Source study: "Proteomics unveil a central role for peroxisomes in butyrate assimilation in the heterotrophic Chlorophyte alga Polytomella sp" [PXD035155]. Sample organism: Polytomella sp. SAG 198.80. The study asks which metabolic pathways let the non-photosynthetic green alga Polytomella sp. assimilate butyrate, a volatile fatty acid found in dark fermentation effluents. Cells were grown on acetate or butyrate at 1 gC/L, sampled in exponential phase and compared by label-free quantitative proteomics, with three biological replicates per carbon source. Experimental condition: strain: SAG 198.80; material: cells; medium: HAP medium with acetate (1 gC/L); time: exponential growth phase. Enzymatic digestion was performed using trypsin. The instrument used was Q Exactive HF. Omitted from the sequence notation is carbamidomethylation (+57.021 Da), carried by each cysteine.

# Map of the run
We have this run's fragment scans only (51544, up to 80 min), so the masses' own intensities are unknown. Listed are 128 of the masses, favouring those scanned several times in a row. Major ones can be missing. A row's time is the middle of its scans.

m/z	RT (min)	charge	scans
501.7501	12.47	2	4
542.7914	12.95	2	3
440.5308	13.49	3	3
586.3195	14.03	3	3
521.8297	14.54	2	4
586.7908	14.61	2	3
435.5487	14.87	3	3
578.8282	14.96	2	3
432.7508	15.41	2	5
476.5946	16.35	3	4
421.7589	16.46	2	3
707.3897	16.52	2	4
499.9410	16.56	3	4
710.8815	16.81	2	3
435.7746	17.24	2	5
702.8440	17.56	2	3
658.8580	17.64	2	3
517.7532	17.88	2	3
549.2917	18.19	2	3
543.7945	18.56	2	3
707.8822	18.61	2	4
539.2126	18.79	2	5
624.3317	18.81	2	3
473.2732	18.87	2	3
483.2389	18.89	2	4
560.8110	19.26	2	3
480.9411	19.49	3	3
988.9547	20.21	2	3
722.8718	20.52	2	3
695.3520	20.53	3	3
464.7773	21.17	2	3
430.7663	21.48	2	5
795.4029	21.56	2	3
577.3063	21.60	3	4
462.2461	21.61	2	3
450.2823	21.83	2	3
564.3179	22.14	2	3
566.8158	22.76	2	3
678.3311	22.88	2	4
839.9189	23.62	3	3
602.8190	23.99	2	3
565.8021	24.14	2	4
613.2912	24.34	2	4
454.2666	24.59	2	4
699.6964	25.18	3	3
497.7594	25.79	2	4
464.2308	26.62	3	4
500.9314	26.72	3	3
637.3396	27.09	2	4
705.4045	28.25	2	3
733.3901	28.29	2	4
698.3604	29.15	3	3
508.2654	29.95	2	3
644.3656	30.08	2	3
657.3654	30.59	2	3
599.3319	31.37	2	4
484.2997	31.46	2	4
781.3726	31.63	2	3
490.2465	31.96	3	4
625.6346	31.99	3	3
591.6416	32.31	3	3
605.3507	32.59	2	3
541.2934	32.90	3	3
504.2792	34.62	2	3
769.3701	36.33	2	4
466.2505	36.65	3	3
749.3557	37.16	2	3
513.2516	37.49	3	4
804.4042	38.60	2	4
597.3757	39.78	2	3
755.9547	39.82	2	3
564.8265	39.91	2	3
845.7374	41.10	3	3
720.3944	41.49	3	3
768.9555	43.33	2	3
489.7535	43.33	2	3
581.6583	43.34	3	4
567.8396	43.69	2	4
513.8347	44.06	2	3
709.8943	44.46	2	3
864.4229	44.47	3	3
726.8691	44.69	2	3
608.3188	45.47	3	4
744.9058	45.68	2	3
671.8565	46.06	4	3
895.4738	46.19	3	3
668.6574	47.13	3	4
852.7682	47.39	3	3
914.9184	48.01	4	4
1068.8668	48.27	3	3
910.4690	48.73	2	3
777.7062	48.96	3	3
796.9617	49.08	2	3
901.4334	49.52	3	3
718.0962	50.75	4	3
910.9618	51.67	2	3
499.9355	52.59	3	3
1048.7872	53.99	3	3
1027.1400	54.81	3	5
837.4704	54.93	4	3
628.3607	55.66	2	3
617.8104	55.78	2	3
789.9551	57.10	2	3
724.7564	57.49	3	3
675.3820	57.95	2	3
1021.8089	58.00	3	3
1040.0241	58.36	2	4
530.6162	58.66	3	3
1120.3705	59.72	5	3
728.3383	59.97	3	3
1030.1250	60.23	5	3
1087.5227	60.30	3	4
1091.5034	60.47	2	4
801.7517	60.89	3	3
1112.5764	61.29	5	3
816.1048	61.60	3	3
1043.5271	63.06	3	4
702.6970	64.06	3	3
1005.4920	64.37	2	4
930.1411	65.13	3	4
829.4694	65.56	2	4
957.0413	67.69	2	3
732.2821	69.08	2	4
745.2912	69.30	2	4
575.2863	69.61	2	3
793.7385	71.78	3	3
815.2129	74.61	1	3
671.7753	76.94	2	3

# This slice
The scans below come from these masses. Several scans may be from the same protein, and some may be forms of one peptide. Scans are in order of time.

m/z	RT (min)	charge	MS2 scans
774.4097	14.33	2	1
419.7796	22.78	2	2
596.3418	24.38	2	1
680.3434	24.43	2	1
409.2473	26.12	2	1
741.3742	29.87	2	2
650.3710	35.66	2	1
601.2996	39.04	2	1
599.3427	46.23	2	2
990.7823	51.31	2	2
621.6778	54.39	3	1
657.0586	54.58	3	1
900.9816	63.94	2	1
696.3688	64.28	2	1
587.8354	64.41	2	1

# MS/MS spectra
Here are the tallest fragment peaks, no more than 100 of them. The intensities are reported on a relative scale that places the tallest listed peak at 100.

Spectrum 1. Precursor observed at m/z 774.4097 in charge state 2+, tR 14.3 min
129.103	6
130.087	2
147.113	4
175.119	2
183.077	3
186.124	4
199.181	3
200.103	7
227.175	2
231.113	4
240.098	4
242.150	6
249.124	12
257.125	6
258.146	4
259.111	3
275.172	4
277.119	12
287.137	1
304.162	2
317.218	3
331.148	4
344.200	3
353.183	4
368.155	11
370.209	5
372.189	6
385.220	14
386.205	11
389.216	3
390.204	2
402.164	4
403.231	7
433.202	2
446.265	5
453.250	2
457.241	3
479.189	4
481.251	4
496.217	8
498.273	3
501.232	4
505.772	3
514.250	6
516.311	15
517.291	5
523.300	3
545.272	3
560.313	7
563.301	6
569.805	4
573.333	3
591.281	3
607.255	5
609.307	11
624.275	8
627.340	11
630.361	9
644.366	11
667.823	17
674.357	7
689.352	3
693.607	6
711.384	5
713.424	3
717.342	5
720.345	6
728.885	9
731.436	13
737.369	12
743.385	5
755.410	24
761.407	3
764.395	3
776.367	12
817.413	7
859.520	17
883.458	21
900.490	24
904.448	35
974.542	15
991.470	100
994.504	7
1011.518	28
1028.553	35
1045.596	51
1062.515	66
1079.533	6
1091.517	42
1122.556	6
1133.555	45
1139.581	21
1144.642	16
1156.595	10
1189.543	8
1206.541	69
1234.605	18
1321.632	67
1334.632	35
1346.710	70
Fragment annotation: y1+ +R 175.119, y4+ +TGL 446.265, y5+ +N 560.313, y6+ +E 689.352, y7+ +Q 817.413, y8+ +S 904.448, y9+ +S 991.470, y10+ +A 1062.515, y11+ +A 1133.555, y12+ +T 1234.605, y13+ +S 1321.632, b2+ +LL 227.175, b7+ 644.366, a2+ 199.181, int(NTGL) 386.205
Leading candidate: LLSTAASSQENTGLR
Confidence: almost certain
Competing matches: none found
Source protein: Ubiquitin conjugation factor E4 core domain-containing protein (PPAR00522_LOCUS21428, A0A7S0YT21, Polytomella parva)
Another precursor seems to contribute: AQSDVADKTIAEGIK (2+, m/z 773.41): y1+ 147.113, b2+ 200.103, b3+ 287.137, y3+ 317.218, b4+ 402.164, b5+ 501.232, y8+ 859.520, y13+ 1346.710

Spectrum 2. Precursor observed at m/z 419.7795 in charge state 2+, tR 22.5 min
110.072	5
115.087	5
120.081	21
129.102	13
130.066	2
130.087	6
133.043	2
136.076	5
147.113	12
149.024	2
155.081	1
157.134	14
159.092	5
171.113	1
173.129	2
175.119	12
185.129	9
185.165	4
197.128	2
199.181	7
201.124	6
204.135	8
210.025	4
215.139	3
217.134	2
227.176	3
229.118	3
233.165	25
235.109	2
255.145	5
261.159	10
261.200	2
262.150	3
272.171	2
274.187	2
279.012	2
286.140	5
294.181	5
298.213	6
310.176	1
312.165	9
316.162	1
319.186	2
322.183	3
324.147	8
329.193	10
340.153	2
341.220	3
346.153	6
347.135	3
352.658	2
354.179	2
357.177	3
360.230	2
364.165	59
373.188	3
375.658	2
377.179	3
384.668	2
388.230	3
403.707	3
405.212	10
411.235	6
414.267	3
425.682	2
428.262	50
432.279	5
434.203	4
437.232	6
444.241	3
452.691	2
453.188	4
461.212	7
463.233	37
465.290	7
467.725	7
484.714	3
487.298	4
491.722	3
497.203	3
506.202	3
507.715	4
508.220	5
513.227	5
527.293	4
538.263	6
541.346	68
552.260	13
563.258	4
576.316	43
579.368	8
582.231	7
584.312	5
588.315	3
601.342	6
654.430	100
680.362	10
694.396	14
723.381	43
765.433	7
Fragment annotation: y1+ +R 175.119, y2+ +P 272.171, y3+ +G 329.193, y4+ +V 428.262, y5+ +I 541.346, y6+ +I 654.430, b2+ +AI 185.129, b3+ +I 298.213, y2-NH3+ 255.145, y3-NH3+ 312.165, y4-NH3+ 411.235, a2+ 157.134
Leading candidate: AIIIVGPR
Confidence: almost certain
Competing matches: none found
Source protein: pyruvate decarboxylase (PPAR00522_LOCUS7740, A0A7S0YE52, Polytomella parva)

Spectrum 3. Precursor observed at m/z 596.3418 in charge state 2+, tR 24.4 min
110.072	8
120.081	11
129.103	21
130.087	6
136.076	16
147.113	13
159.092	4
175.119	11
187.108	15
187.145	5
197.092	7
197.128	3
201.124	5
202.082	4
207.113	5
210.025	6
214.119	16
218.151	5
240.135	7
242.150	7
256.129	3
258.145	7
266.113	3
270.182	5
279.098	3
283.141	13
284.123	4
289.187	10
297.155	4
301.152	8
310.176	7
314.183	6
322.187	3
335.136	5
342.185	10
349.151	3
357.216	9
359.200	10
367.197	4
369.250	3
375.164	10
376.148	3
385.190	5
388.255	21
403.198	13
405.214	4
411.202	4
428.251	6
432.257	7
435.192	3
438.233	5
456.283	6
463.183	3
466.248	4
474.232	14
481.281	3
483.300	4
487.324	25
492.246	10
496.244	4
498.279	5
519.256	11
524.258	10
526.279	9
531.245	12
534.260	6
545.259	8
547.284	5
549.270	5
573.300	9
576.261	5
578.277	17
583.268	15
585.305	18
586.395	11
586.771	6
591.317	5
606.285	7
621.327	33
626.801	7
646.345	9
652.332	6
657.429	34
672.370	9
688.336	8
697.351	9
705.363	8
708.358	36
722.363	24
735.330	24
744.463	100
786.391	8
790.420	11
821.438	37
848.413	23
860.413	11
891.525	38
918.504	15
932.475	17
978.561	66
Fragment annotation: y1+ +K 147.113, y2+ +A 218.151, y3+ +A 289.187, y4+ +V 388.255, y5+ +V 487.324, y6+ +V 586.395, y7+ +A 657.429, y8+ +S 744.463, y9+ +F 891.525, y10+ +S 978.561, b2+ +VN 214.119, b3+ +S 301.152, b6+ +FSA 606.285, b7+ +V 705.363, y1-H2O+ 129.103, y1-NH3+ 130.087, y2-NH3+ 201.124, b2-NH3+ 197.092, b3-H2O+ 283.141, b3-NH3+ 284.123, b7-NH3+ 688.336, int(SAV-H2O) 240.135, int(VAA) 242.150, int(SAV) 258.145, int(AVV) 270.182, int(NSF) 349.151, int(SAVV) 357.216, int(AVVV) 369.250, int(FSAV) 405.214, F immonium 120.081
Leading candidate: VNSFSAVVVAAK
Confidence: almost certain
Competing matches: none found
Source protein: Homoserine dehydrogenase (PPAR00522_LOCUS6714, A0A7S0YDF7, Polytomella parva)

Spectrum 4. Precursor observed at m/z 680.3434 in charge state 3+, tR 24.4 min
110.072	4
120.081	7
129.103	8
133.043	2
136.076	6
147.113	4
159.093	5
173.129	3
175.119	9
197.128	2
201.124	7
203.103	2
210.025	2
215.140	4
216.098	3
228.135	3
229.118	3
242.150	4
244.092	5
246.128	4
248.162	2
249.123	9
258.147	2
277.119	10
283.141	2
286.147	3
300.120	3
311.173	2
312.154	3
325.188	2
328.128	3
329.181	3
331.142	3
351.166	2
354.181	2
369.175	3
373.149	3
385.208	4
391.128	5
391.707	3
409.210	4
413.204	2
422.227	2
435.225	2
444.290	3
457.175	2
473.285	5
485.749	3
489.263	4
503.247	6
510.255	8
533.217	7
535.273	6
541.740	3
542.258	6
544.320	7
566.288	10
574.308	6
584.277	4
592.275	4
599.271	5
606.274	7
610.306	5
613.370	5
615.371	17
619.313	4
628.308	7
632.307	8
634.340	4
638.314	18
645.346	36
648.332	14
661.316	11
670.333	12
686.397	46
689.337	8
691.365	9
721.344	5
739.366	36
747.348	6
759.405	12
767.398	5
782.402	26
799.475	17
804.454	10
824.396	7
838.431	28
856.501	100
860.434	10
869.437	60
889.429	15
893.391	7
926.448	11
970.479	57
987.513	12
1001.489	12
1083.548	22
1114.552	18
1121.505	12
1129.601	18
Fragment annotation: nothing assigned
Leading candidate: none found

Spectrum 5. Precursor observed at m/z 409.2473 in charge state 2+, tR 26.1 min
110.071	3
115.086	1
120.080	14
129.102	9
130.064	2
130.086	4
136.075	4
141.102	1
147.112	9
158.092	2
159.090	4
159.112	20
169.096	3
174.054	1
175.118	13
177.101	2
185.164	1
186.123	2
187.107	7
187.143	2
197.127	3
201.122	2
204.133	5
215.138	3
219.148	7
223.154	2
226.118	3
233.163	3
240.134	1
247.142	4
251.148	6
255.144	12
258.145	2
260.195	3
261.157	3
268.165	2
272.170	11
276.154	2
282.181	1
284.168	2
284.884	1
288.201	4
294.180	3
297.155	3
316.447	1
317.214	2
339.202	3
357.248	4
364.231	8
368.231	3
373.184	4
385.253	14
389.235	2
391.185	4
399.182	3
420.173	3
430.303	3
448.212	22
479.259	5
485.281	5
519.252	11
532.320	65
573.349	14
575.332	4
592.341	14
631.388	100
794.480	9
Fragment annotation: y1+ +R 175.118, y2+ +P 272.170, y3+ +L 385.253, y4+ +F 532.320, y5+ +V 631.388, b2+ +SV 187.107, y1-NH3+ 158.092, y2-NH3+ 255.144, b2-H2O+ 169.096, b3-H2O+ 268.165, a2+ 159.112, int(VF-CO) 219.148, int(FL-CO) 233.163, int(VF) 247.142, int(FL) 261.157, F immonium 120.080
Leading candidate: SVVFLPR
Confidence: highly likely
Competing matches: none found
Source protein: Ubiquitin conjugation factor E4 core domain-containing protein (PPAR00522_LOCUS21428, A0A7S0YT21, Polytomella parva)

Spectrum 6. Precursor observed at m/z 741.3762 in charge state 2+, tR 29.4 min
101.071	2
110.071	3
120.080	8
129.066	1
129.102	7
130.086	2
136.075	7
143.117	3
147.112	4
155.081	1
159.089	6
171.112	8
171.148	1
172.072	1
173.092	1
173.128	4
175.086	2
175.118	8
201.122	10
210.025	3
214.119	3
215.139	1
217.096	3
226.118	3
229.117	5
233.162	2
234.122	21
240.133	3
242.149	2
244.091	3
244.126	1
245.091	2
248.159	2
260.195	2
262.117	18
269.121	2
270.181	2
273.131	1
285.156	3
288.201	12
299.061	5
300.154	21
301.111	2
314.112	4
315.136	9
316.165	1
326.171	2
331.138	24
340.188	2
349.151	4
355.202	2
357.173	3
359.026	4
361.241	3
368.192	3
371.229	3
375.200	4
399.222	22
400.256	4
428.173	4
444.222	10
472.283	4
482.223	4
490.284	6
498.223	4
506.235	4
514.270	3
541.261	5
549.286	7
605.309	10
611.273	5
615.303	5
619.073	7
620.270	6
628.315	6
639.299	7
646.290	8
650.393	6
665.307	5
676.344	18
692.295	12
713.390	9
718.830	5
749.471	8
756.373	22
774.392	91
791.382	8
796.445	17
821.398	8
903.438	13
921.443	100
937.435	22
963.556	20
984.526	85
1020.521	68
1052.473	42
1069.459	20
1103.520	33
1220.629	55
Fragment annotation: y1+ +K 147.112, y2+ +I 260.195, y3+ +T 361.241, y4+ +E 490.284, y5+ +D 605.309, y6+ +A 676.344, y9+ +GTS 921.443, y10+ +V 1020.521, y12+ +SL 1220.629, b2+ +NF 262.117, b3+ +S 349.151, y1-H2O+ 129.102, y1-NH3+ 130.086, y9-H2O+ 903.438, b2-NH3+ 245.091, b3-H2O+ 331.138, b4-H2O+ 444.222, a2+ 234.122, int(LVG) 270.181, int(LVGT) 371.229, F immonium 120.080
Leading candidate: NFSLVGTSADETIK
Confidence: almost certain
Competing matches: none found
Source protein: Coiled-coil domain-containing protein 47 (PPAR00522_LOCUS17295, A0A7S0VAS8, Polytomella parva)
Another precursor seems to contribute: AVEVVPIPQSDLSK (2+, m/z 741.41): b2+ 171.112, b3+ 300.154, b4+ 399.222, y5+ 549.286, y7+ 774.392, y9+ 984.526

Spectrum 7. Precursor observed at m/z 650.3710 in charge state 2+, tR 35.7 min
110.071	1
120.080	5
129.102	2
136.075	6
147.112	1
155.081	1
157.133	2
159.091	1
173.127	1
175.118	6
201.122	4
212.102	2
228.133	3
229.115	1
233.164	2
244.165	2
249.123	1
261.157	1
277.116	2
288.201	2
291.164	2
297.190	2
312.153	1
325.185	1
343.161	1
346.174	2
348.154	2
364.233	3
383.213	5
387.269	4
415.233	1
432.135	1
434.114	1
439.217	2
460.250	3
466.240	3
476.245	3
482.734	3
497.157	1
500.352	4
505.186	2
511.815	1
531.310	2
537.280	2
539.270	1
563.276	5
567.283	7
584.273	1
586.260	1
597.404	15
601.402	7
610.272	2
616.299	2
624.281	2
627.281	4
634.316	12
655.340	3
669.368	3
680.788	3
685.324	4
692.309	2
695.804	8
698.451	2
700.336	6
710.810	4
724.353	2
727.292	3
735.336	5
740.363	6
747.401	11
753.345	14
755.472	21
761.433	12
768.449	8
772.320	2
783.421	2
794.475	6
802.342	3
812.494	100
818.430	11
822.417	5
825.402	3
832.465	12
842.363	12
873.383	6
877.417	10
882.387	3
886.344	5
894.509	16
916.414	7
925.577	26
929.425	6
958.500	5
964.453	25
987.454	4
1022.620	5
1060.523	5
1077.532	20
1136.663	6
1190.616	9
Fragment annotation: y1+ +R 175.118, y2+ +I 288.201, y3+ +V 387.269, y4+ +L 500.352, y5+ +P 597.404, y6+ +T 698.451, y7+ +G 755.472, y8+ +G 812.494, y9+ +L 925.577, y10+ +P 1022.620, y10++ 511.815, y12+ +GG 1136.663, y8-H2O+ 794.475, b7-H2O+ 584.273, b8-H2O+ 685.324, int(GGP) 212.102, int(LGG) 228.133, int(GGPL) 325.185, Y immonium 136.075
Leading candidate: YGGPLGGTPLVIR
Confidence: almost certain
Competing matches: none found
Source protein: Homoserine dehydrogenase (PPAR00522_LOCUS6714, A0A7S0YDF7, Polytomella parva)

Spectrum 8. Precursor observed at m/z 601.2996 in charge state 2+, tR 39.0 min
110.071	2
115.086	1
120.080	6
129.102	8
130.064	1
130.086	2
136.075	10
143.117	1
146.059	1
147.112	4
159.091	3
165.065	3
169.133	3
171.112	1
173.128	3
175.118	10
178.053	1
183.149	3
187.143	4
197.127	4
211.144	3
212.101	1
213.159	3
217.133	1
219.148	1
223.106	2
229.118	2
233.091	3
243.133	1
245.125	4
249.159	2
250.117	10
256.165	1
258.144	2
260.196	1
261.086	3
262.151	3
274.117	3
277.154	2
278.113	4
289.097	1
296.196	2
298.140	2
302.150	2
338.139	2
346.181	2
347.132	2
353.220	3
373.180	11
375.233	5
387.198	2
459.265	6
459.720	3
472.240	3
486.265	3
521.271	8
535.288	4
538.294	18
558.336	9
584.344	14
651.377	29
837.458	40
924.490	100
Fragment annotation: y1+ +R 175.118, y2+ +S 262.151, y3+ +L 375.233, y4+ +Y 538.294, y5+ +L 651.377, y6+ +W 837.458, y7+ +S 924.490, b2+ +NY 278.113, y2-NH3+ 245.125, y4-NH3+ 521.271, b2-NH3+ 261.086, b3-H2O+ 347.132, a2+ 250.117, int(LY-CO) 249.159, int(SW) 274.117, int(LY) 277.154, int(SWL) 387.198, Y immonium 136.075, W immonium 159.091
Leading candidate: NYSWLYLSR
Confidence: almost certain
Competing matches: none found
Source protein: Serine/threonine-protein kinase RIO2 (PPAR00522_LOCUS5145, A0A7S0UQG2, Polytomella parva)

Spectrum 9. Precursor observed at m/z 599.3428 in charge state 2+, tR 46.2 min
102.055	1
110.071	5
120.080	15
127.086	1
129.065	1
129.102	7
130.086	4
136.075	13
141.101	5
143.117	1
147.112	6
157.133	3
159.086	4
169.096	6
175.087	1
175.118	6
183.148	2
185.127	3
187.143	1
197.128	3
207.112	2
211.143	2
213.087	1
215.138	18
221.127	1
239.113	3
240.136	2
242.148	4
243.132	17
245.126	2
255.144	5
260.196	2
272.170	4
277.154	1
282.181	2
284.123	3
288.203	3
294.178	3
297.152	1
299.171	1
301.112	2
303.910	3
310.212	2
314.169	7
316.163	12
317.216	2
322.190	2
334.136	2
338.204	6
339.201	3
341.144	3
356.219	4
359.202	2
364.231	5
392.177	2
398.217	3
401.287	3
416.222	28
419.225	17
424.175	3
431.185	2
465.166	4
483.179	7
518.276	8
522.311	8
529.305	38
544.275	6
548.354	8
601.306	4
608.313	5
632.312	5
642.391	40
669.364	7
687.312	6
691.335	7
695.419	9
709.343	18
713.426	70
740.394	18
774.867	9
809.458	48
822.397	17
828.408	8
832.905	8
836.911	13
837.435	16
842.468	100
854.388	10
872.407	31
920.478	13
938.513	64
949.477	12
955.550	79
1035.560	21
Fragment annotation: y1+ +R 175.118, y2+ +P 272.170, y3+ +S 359.202, y4+ +G 416.222, y5+ +L 529.305, y6+ +L 642.391, y7+ +A 713.426, y8+ +E 842.468, y9+ +L 955.550, b2+ +EL 243.132, b3+ +L 356.219, y2-NH3+ 255.144, y7-H2O+ 695.419, b3-H2O+ 338.204, a1+ 102.055, a2+ 215.138, int(AL-CO) 157.133, int(AL) 185.127, int(LEA) 314.169
Leading candidate: ELLEALLGSPR
Confidence: almost certain
Competing matches: none found
Source protein: Ubiquitin conjugation factor E4 core domain-containing protein (PPAR00522_LOCUS21428, A0A7S0YT21, Polytomella parva)

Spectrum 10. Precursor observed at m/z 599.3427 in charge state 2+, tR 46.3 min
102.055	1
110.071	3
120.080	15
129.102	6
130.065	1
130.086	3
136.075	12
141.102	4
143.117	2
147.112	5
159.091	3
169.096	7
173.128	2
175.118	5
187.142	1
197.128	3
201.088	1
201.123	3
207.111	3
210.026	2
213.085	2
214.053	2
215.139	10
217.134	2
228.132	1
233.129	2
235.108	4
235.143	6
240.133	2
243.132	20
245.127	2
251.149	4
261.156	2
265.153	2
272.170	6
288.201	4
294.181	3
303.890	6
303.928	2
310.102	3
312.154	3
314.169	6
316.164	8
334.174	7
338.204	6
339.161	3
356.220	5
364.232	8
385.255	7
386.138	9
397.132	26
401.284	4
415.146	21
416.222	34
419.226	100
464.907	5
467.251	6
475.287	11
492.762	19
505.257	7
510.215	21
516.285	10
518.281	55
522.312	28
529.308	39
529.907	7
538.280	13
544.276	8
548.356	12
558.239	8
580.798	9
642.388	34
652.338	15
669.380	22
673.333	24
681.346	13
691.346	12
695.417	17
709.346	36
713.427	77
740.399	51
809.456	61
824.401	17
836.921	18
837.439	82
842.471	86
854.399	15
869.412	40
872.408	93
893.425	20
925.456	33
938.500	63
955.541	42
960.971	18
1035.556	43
Same precursor as scan 9 and at about the same time. Shared peaks include scan 9's y1+, y2+, y4+, y5+, y6+, y7+, y8+ and y9+.
Fragment annotation: y1+ +R 175.118, y2+ +P 272.170, y4+ +GS 416.222, y5+ +L 529.308, y6+ +L 642.388, y7+ +A 713.427, y8+ +E 842.471, y9+ +L 955.541, b2+ +EL 243.132, b3+ +L 356.220, b6+ +EAL 669.380, y7-H2O+ 695.417, b3-H2O+ 338.204, b4-H2O+ 467.251, b5-H2O+ 538.280, a1+ 102.055, a2+ 215.139, int(LEA) 314.169
Leading candidate: ELLEALLGSPR
Confidence: almost certain
Competing matches: none found
Source protein: Ubiquitin conjugation factor E4 core domain-containing protein (PPAR00522_LOCUS21428, A0A7S0YT21, Polytomella parva)

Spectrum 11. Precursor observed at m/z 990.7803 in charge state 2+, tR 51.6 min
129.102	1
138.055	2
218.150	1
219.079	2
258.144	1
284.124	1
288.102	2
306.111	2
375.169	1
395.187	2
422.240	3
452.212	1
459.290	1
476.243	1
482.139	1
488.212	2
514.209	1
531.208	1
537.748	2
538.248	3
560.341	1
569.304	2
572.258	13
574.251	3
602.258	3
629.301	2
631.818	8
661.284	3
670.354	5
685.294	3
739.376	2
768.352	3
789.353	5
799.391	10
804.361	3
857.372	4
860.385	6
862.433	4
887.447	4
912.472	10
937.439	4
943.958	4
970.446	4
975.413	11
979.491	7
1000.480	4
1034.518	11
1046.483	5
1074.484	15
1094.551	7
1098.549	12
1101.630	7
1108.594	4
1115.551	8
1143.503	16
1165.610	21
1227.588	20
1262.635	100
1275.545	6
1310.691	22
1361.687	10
Fragment annotation: nothing assigned
Leading candidate: not identified

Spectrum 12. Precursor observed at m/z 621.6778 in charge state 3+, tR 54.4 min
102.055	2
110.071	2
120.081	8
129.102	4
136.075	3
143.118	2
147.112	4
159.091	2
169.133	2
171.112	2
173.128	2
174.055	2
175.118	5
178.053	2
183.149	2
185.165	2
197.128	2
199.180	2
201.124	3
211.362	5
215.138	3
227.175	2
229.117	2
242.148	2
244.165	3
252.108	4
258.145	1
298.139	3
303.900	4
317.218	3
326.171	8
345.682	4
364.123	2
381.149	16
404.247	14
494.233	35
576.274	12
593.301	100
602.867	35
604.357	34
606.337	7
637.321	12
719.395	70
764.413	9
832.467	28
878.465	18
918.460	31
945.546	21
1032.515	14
Fragment annotation: y1+ +K 147.112, y3+ +GL 317.218, y4+ +S 404.247, y6+ +SI 604.357, y7+ +D 719.395, y8+ +I 832.467, y9+ +L 945.546, b2+ +NH 252.108, b3+ +E 381.149, b4+ +I 494.233, b5+ +V 593.301, b6++ +P 345.682, b8+ +VE 918.460, y1-H2O+ 129.102, b3-NH3+ 364.123, b5-NH3+ 576.274, int(GL-CO) 143.118, int(VP-CO) 169.133, int(GL) 171.112, int(SI-CO) 173.128, int(VP) 197.128, int(LI-CO) 199.180, int(SI) 201.124, int(LI) 227.175, int(VE) 229.117, int(ISG) 258.145, int(PVE) 326.171, E immonium 102.055, H immonium 110.071
Leading candidate: NHEIVPVELIDSISGLK
Confidence: almost certain
Competing matches: none found
Source protein: Serine/threonine-protein kinase RIO2 (PPAR00522_LOCUS5145, A0A7S0UQG2, Polytomella parva)

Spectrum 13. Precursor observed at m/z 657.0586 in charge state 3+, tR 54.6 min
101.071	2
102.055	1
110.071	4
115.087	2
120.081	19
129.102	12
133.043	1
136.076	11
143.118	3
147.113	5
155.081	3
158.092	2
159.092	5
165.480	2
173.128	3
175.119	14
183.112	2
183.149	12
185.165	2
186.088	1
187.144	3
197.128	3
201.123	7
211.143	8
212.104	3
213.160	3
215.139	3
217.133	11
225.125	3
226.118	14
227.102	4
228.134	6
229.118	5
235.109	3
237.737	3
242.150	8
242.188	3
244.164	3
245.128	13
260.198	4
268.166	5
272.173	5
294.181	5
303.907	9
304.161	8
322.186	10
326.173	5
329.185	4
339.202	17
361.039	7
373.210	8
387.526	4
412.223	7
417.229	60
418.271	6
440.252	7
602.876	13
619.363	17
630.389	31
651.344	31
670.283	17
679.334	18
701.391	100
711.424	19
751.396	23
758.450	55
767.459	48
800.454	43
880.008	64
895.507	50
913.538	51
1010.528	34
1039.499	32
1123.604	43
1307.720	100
Fragment annotation: y1+ +R 175.119, y5+ 630.389, y6+ +Q 758.450, y7+ +H 895.507, y8+ +D 1010.528, y9+ +L 1123.604, y11+ +AL 1307.720, y13++ +LL 767.459, y15++ +PQ 880.008, y16+++ +P 619.363, b2+ +LP 211.143, y1-NH3+ 158.092, a2+ 183.149, int(PQL) 339.202, Q immonium 101.071, H immonium 110.071
Leading candidate: LPPQLLALLDHQTLQLR
Confidence: almost certain
Competing matches: none found
Source protein: Uncharacterized protein (PPAR00522_LOCUS12321, A0A7S0YHE1, Polytomella parva)

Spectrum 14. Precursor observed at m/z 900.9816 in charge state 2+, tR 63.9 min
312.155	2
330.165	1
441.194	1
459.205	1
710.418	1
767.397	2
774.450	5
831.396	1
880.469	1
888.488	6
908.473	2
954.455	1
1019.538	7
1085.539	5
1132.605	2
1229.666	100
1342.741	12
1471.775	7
Fragment annotation: nothing assigned
Leading candidate: no reliable match

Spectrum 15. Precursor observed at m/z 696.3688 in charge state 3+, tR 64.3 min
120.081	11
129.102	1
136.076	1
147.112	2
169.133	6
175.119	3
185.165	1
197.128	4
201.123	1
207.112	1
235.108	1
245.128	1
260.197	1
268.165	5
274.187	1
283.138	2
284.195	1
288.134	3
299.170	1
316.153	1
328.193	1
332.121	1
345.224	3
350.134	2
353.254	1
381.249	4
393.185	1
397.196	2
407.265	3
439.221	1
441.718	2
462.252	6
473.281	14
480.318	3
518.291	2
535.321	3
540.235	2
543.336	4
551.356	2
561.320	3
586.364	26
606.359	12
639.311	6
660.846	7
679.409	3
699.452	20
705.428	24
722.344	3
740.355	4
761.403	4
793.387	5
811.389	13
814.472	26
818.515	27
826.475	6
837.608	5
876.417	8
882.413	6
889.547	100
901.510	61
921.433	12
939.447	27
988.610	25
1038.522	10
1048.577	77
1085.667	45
Fragment annotation: y1+ +R 175.119, y2+ +V 274.187, y3+ +A 345.224, y4+ +Q 473.281, y5+ +I 586.364, y6+ +I 699.452, y7+ +D 814.472, y8+ +S 901.510, y9+ +F 1048.577, b4+ 283.138, b7+ +GAE 540.235, b8+ +V 639.311, b9+ +T 740.355, b10+ +A 811.389, b12+ +AG 939.447, b13+ +V 1038.522, y3-NH3+ 328.193, b6-H2O+ 393.185, b9-H2O+ 722.344, b10-H2O+ 793.387, b12-H2O+ 921.433, int(VT) 201.123, int(FS-CO) 207.112, int(FS) 235.108, int(QAV) 299.170, int(FSD-H2O) 332.121, int(FSD) 350.134, F immonium 120.081
Leading candidate: GPGAGAEVTAAGVFSDIIQAVR isolated at M+1
Confidence: almost certain
Competing matches: none found
Source protein: Homoserine dehydrogenase (PPAR00522_LOCUS6714, A0A7S0YDF7, Polytomella parva)

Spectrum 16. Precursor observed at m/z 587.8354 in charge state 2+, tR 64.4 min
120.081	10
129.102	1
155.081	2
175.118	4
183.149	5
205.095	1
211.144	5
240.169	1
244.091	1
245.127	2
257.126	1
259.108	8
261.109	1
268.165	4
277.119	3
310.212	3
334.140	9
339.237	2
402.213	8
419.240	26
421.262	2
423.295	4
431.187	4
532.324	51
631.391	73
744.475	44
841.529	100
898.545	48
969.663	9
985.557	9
Fragment annotation: y1+ +R 175.118, y3+ +PF 419.240, y4+ +L 532.324, y5+ +V 631.391, y6+ +L 744.475, y7+ +P 841.529, y7++ 421.262, y8+ +G 898.545, b2+ +(+42.01)-SF 277.119, b3+ +G 334.140, b4+ +P 431.187, y3-NH3+ 402.213, b2-H2O+ 259.108, int(GP) 155.081, int(PL-CO) 183.149, int(FG) 205.095, int(PL) 211.144, int(PF) 245.127, int(GPL) 268.165, int(PLV) 310.212, int(PLVL) 423.295, F immonium 120.081
Leading candidate: (+42.01)-SFGPLVLPFR
Confidence: almost certain
Competing matches: none found
Source protein: Uncharacterized protein (PPAR00522_LOCUS8261, A0A7S0UTY0, Polytomella parva)

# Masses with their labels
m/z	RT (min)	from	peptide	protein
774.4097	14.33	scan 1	LLSTAASSQENTGLR	Ubiquitin conjugation factor E4 core domain-containing protein (A0A7S0YT21)
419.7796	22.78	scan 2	AIIIVGPR	pyruvate decarboxylase (A0A7S0YE52)
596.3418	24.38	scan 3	VNSFSAVVVAAK	Homoserine dehydrogenase (A0A7S0YDF7)
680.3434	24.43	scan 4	unknown	-
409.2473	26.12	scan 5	SVVFLPR	Ubiquitin conjugation factor E4 core domain-containing protein (A0A7S0YT21)
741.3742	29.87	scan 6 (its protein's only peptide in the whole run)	NFSLVGTSADETIK	Coiled-coil domain-containing protein 47 (A0A7S0VAS8) (rests on one peptide)
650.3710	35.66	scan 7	YGGPLGGTPLVIR	Homoserine dehydrogenase (A0A7S0YDF7)
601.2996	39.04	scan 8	NYSWLYLSR	Serine/threonine-protein kinase RIO2 (A0A7S0UQG2)
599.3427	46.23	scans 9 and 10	ELLEALLGSPR	Ubiquitin conjugation factor E4 core domain-containing protein (A0A7S0YT21)
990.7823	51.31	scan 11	unknown	-
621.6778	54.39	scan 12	NHEIVPVELIDSISGLK	Serine/threonine-protein kinase RIO2 (A0A7S0UQG2)
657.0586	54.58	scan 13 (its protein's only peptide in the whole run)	LPPQLLALLDHQTLQLR	Uncharacterized protein (A0A7S0YHE1) (rests on one peptide)
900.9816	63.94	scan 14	unknown	-
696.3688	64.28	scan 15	GPGAGAEVTAAGVFSDIIQAVR isolated at M+1	Homoserine dehydrogenase (A0A7S0YDF7)
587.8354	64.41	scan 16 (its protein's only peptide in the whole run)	(+42.01)-SFGPLVLPFR	Uncharacterized protein (A0A7S0UTY0) (rests on one peptide)

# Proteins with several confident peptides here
- Scans 1, 5, 9 and 10: 3 peptides of Ubiquitin conjugation factor E4 core domain-containing protein (PPAR00522_LOCUS21428, A0A7S0YT21, Polytomella parva). These scans cover residues 223-233, 314-320 and 559-573 of its 910 residues.
- Scans 3, 7 and 15: 3 peptides of Homoserine dehydrogenase (PPAR00522_LOCUS6714, A0A7S0YDF7, Polytomella parva). These scans cover residues 200-211 and 340-374 of its 380 residues.
- Scans 8 and 12: 2 peptides of Serine/threonine-protein kinase RIO2 (PPAR00522_LOCUS5145, A0A7S0UQG2, Polytomella parva). These scans cover residues 28-44 and 145-153 of its 348 residues.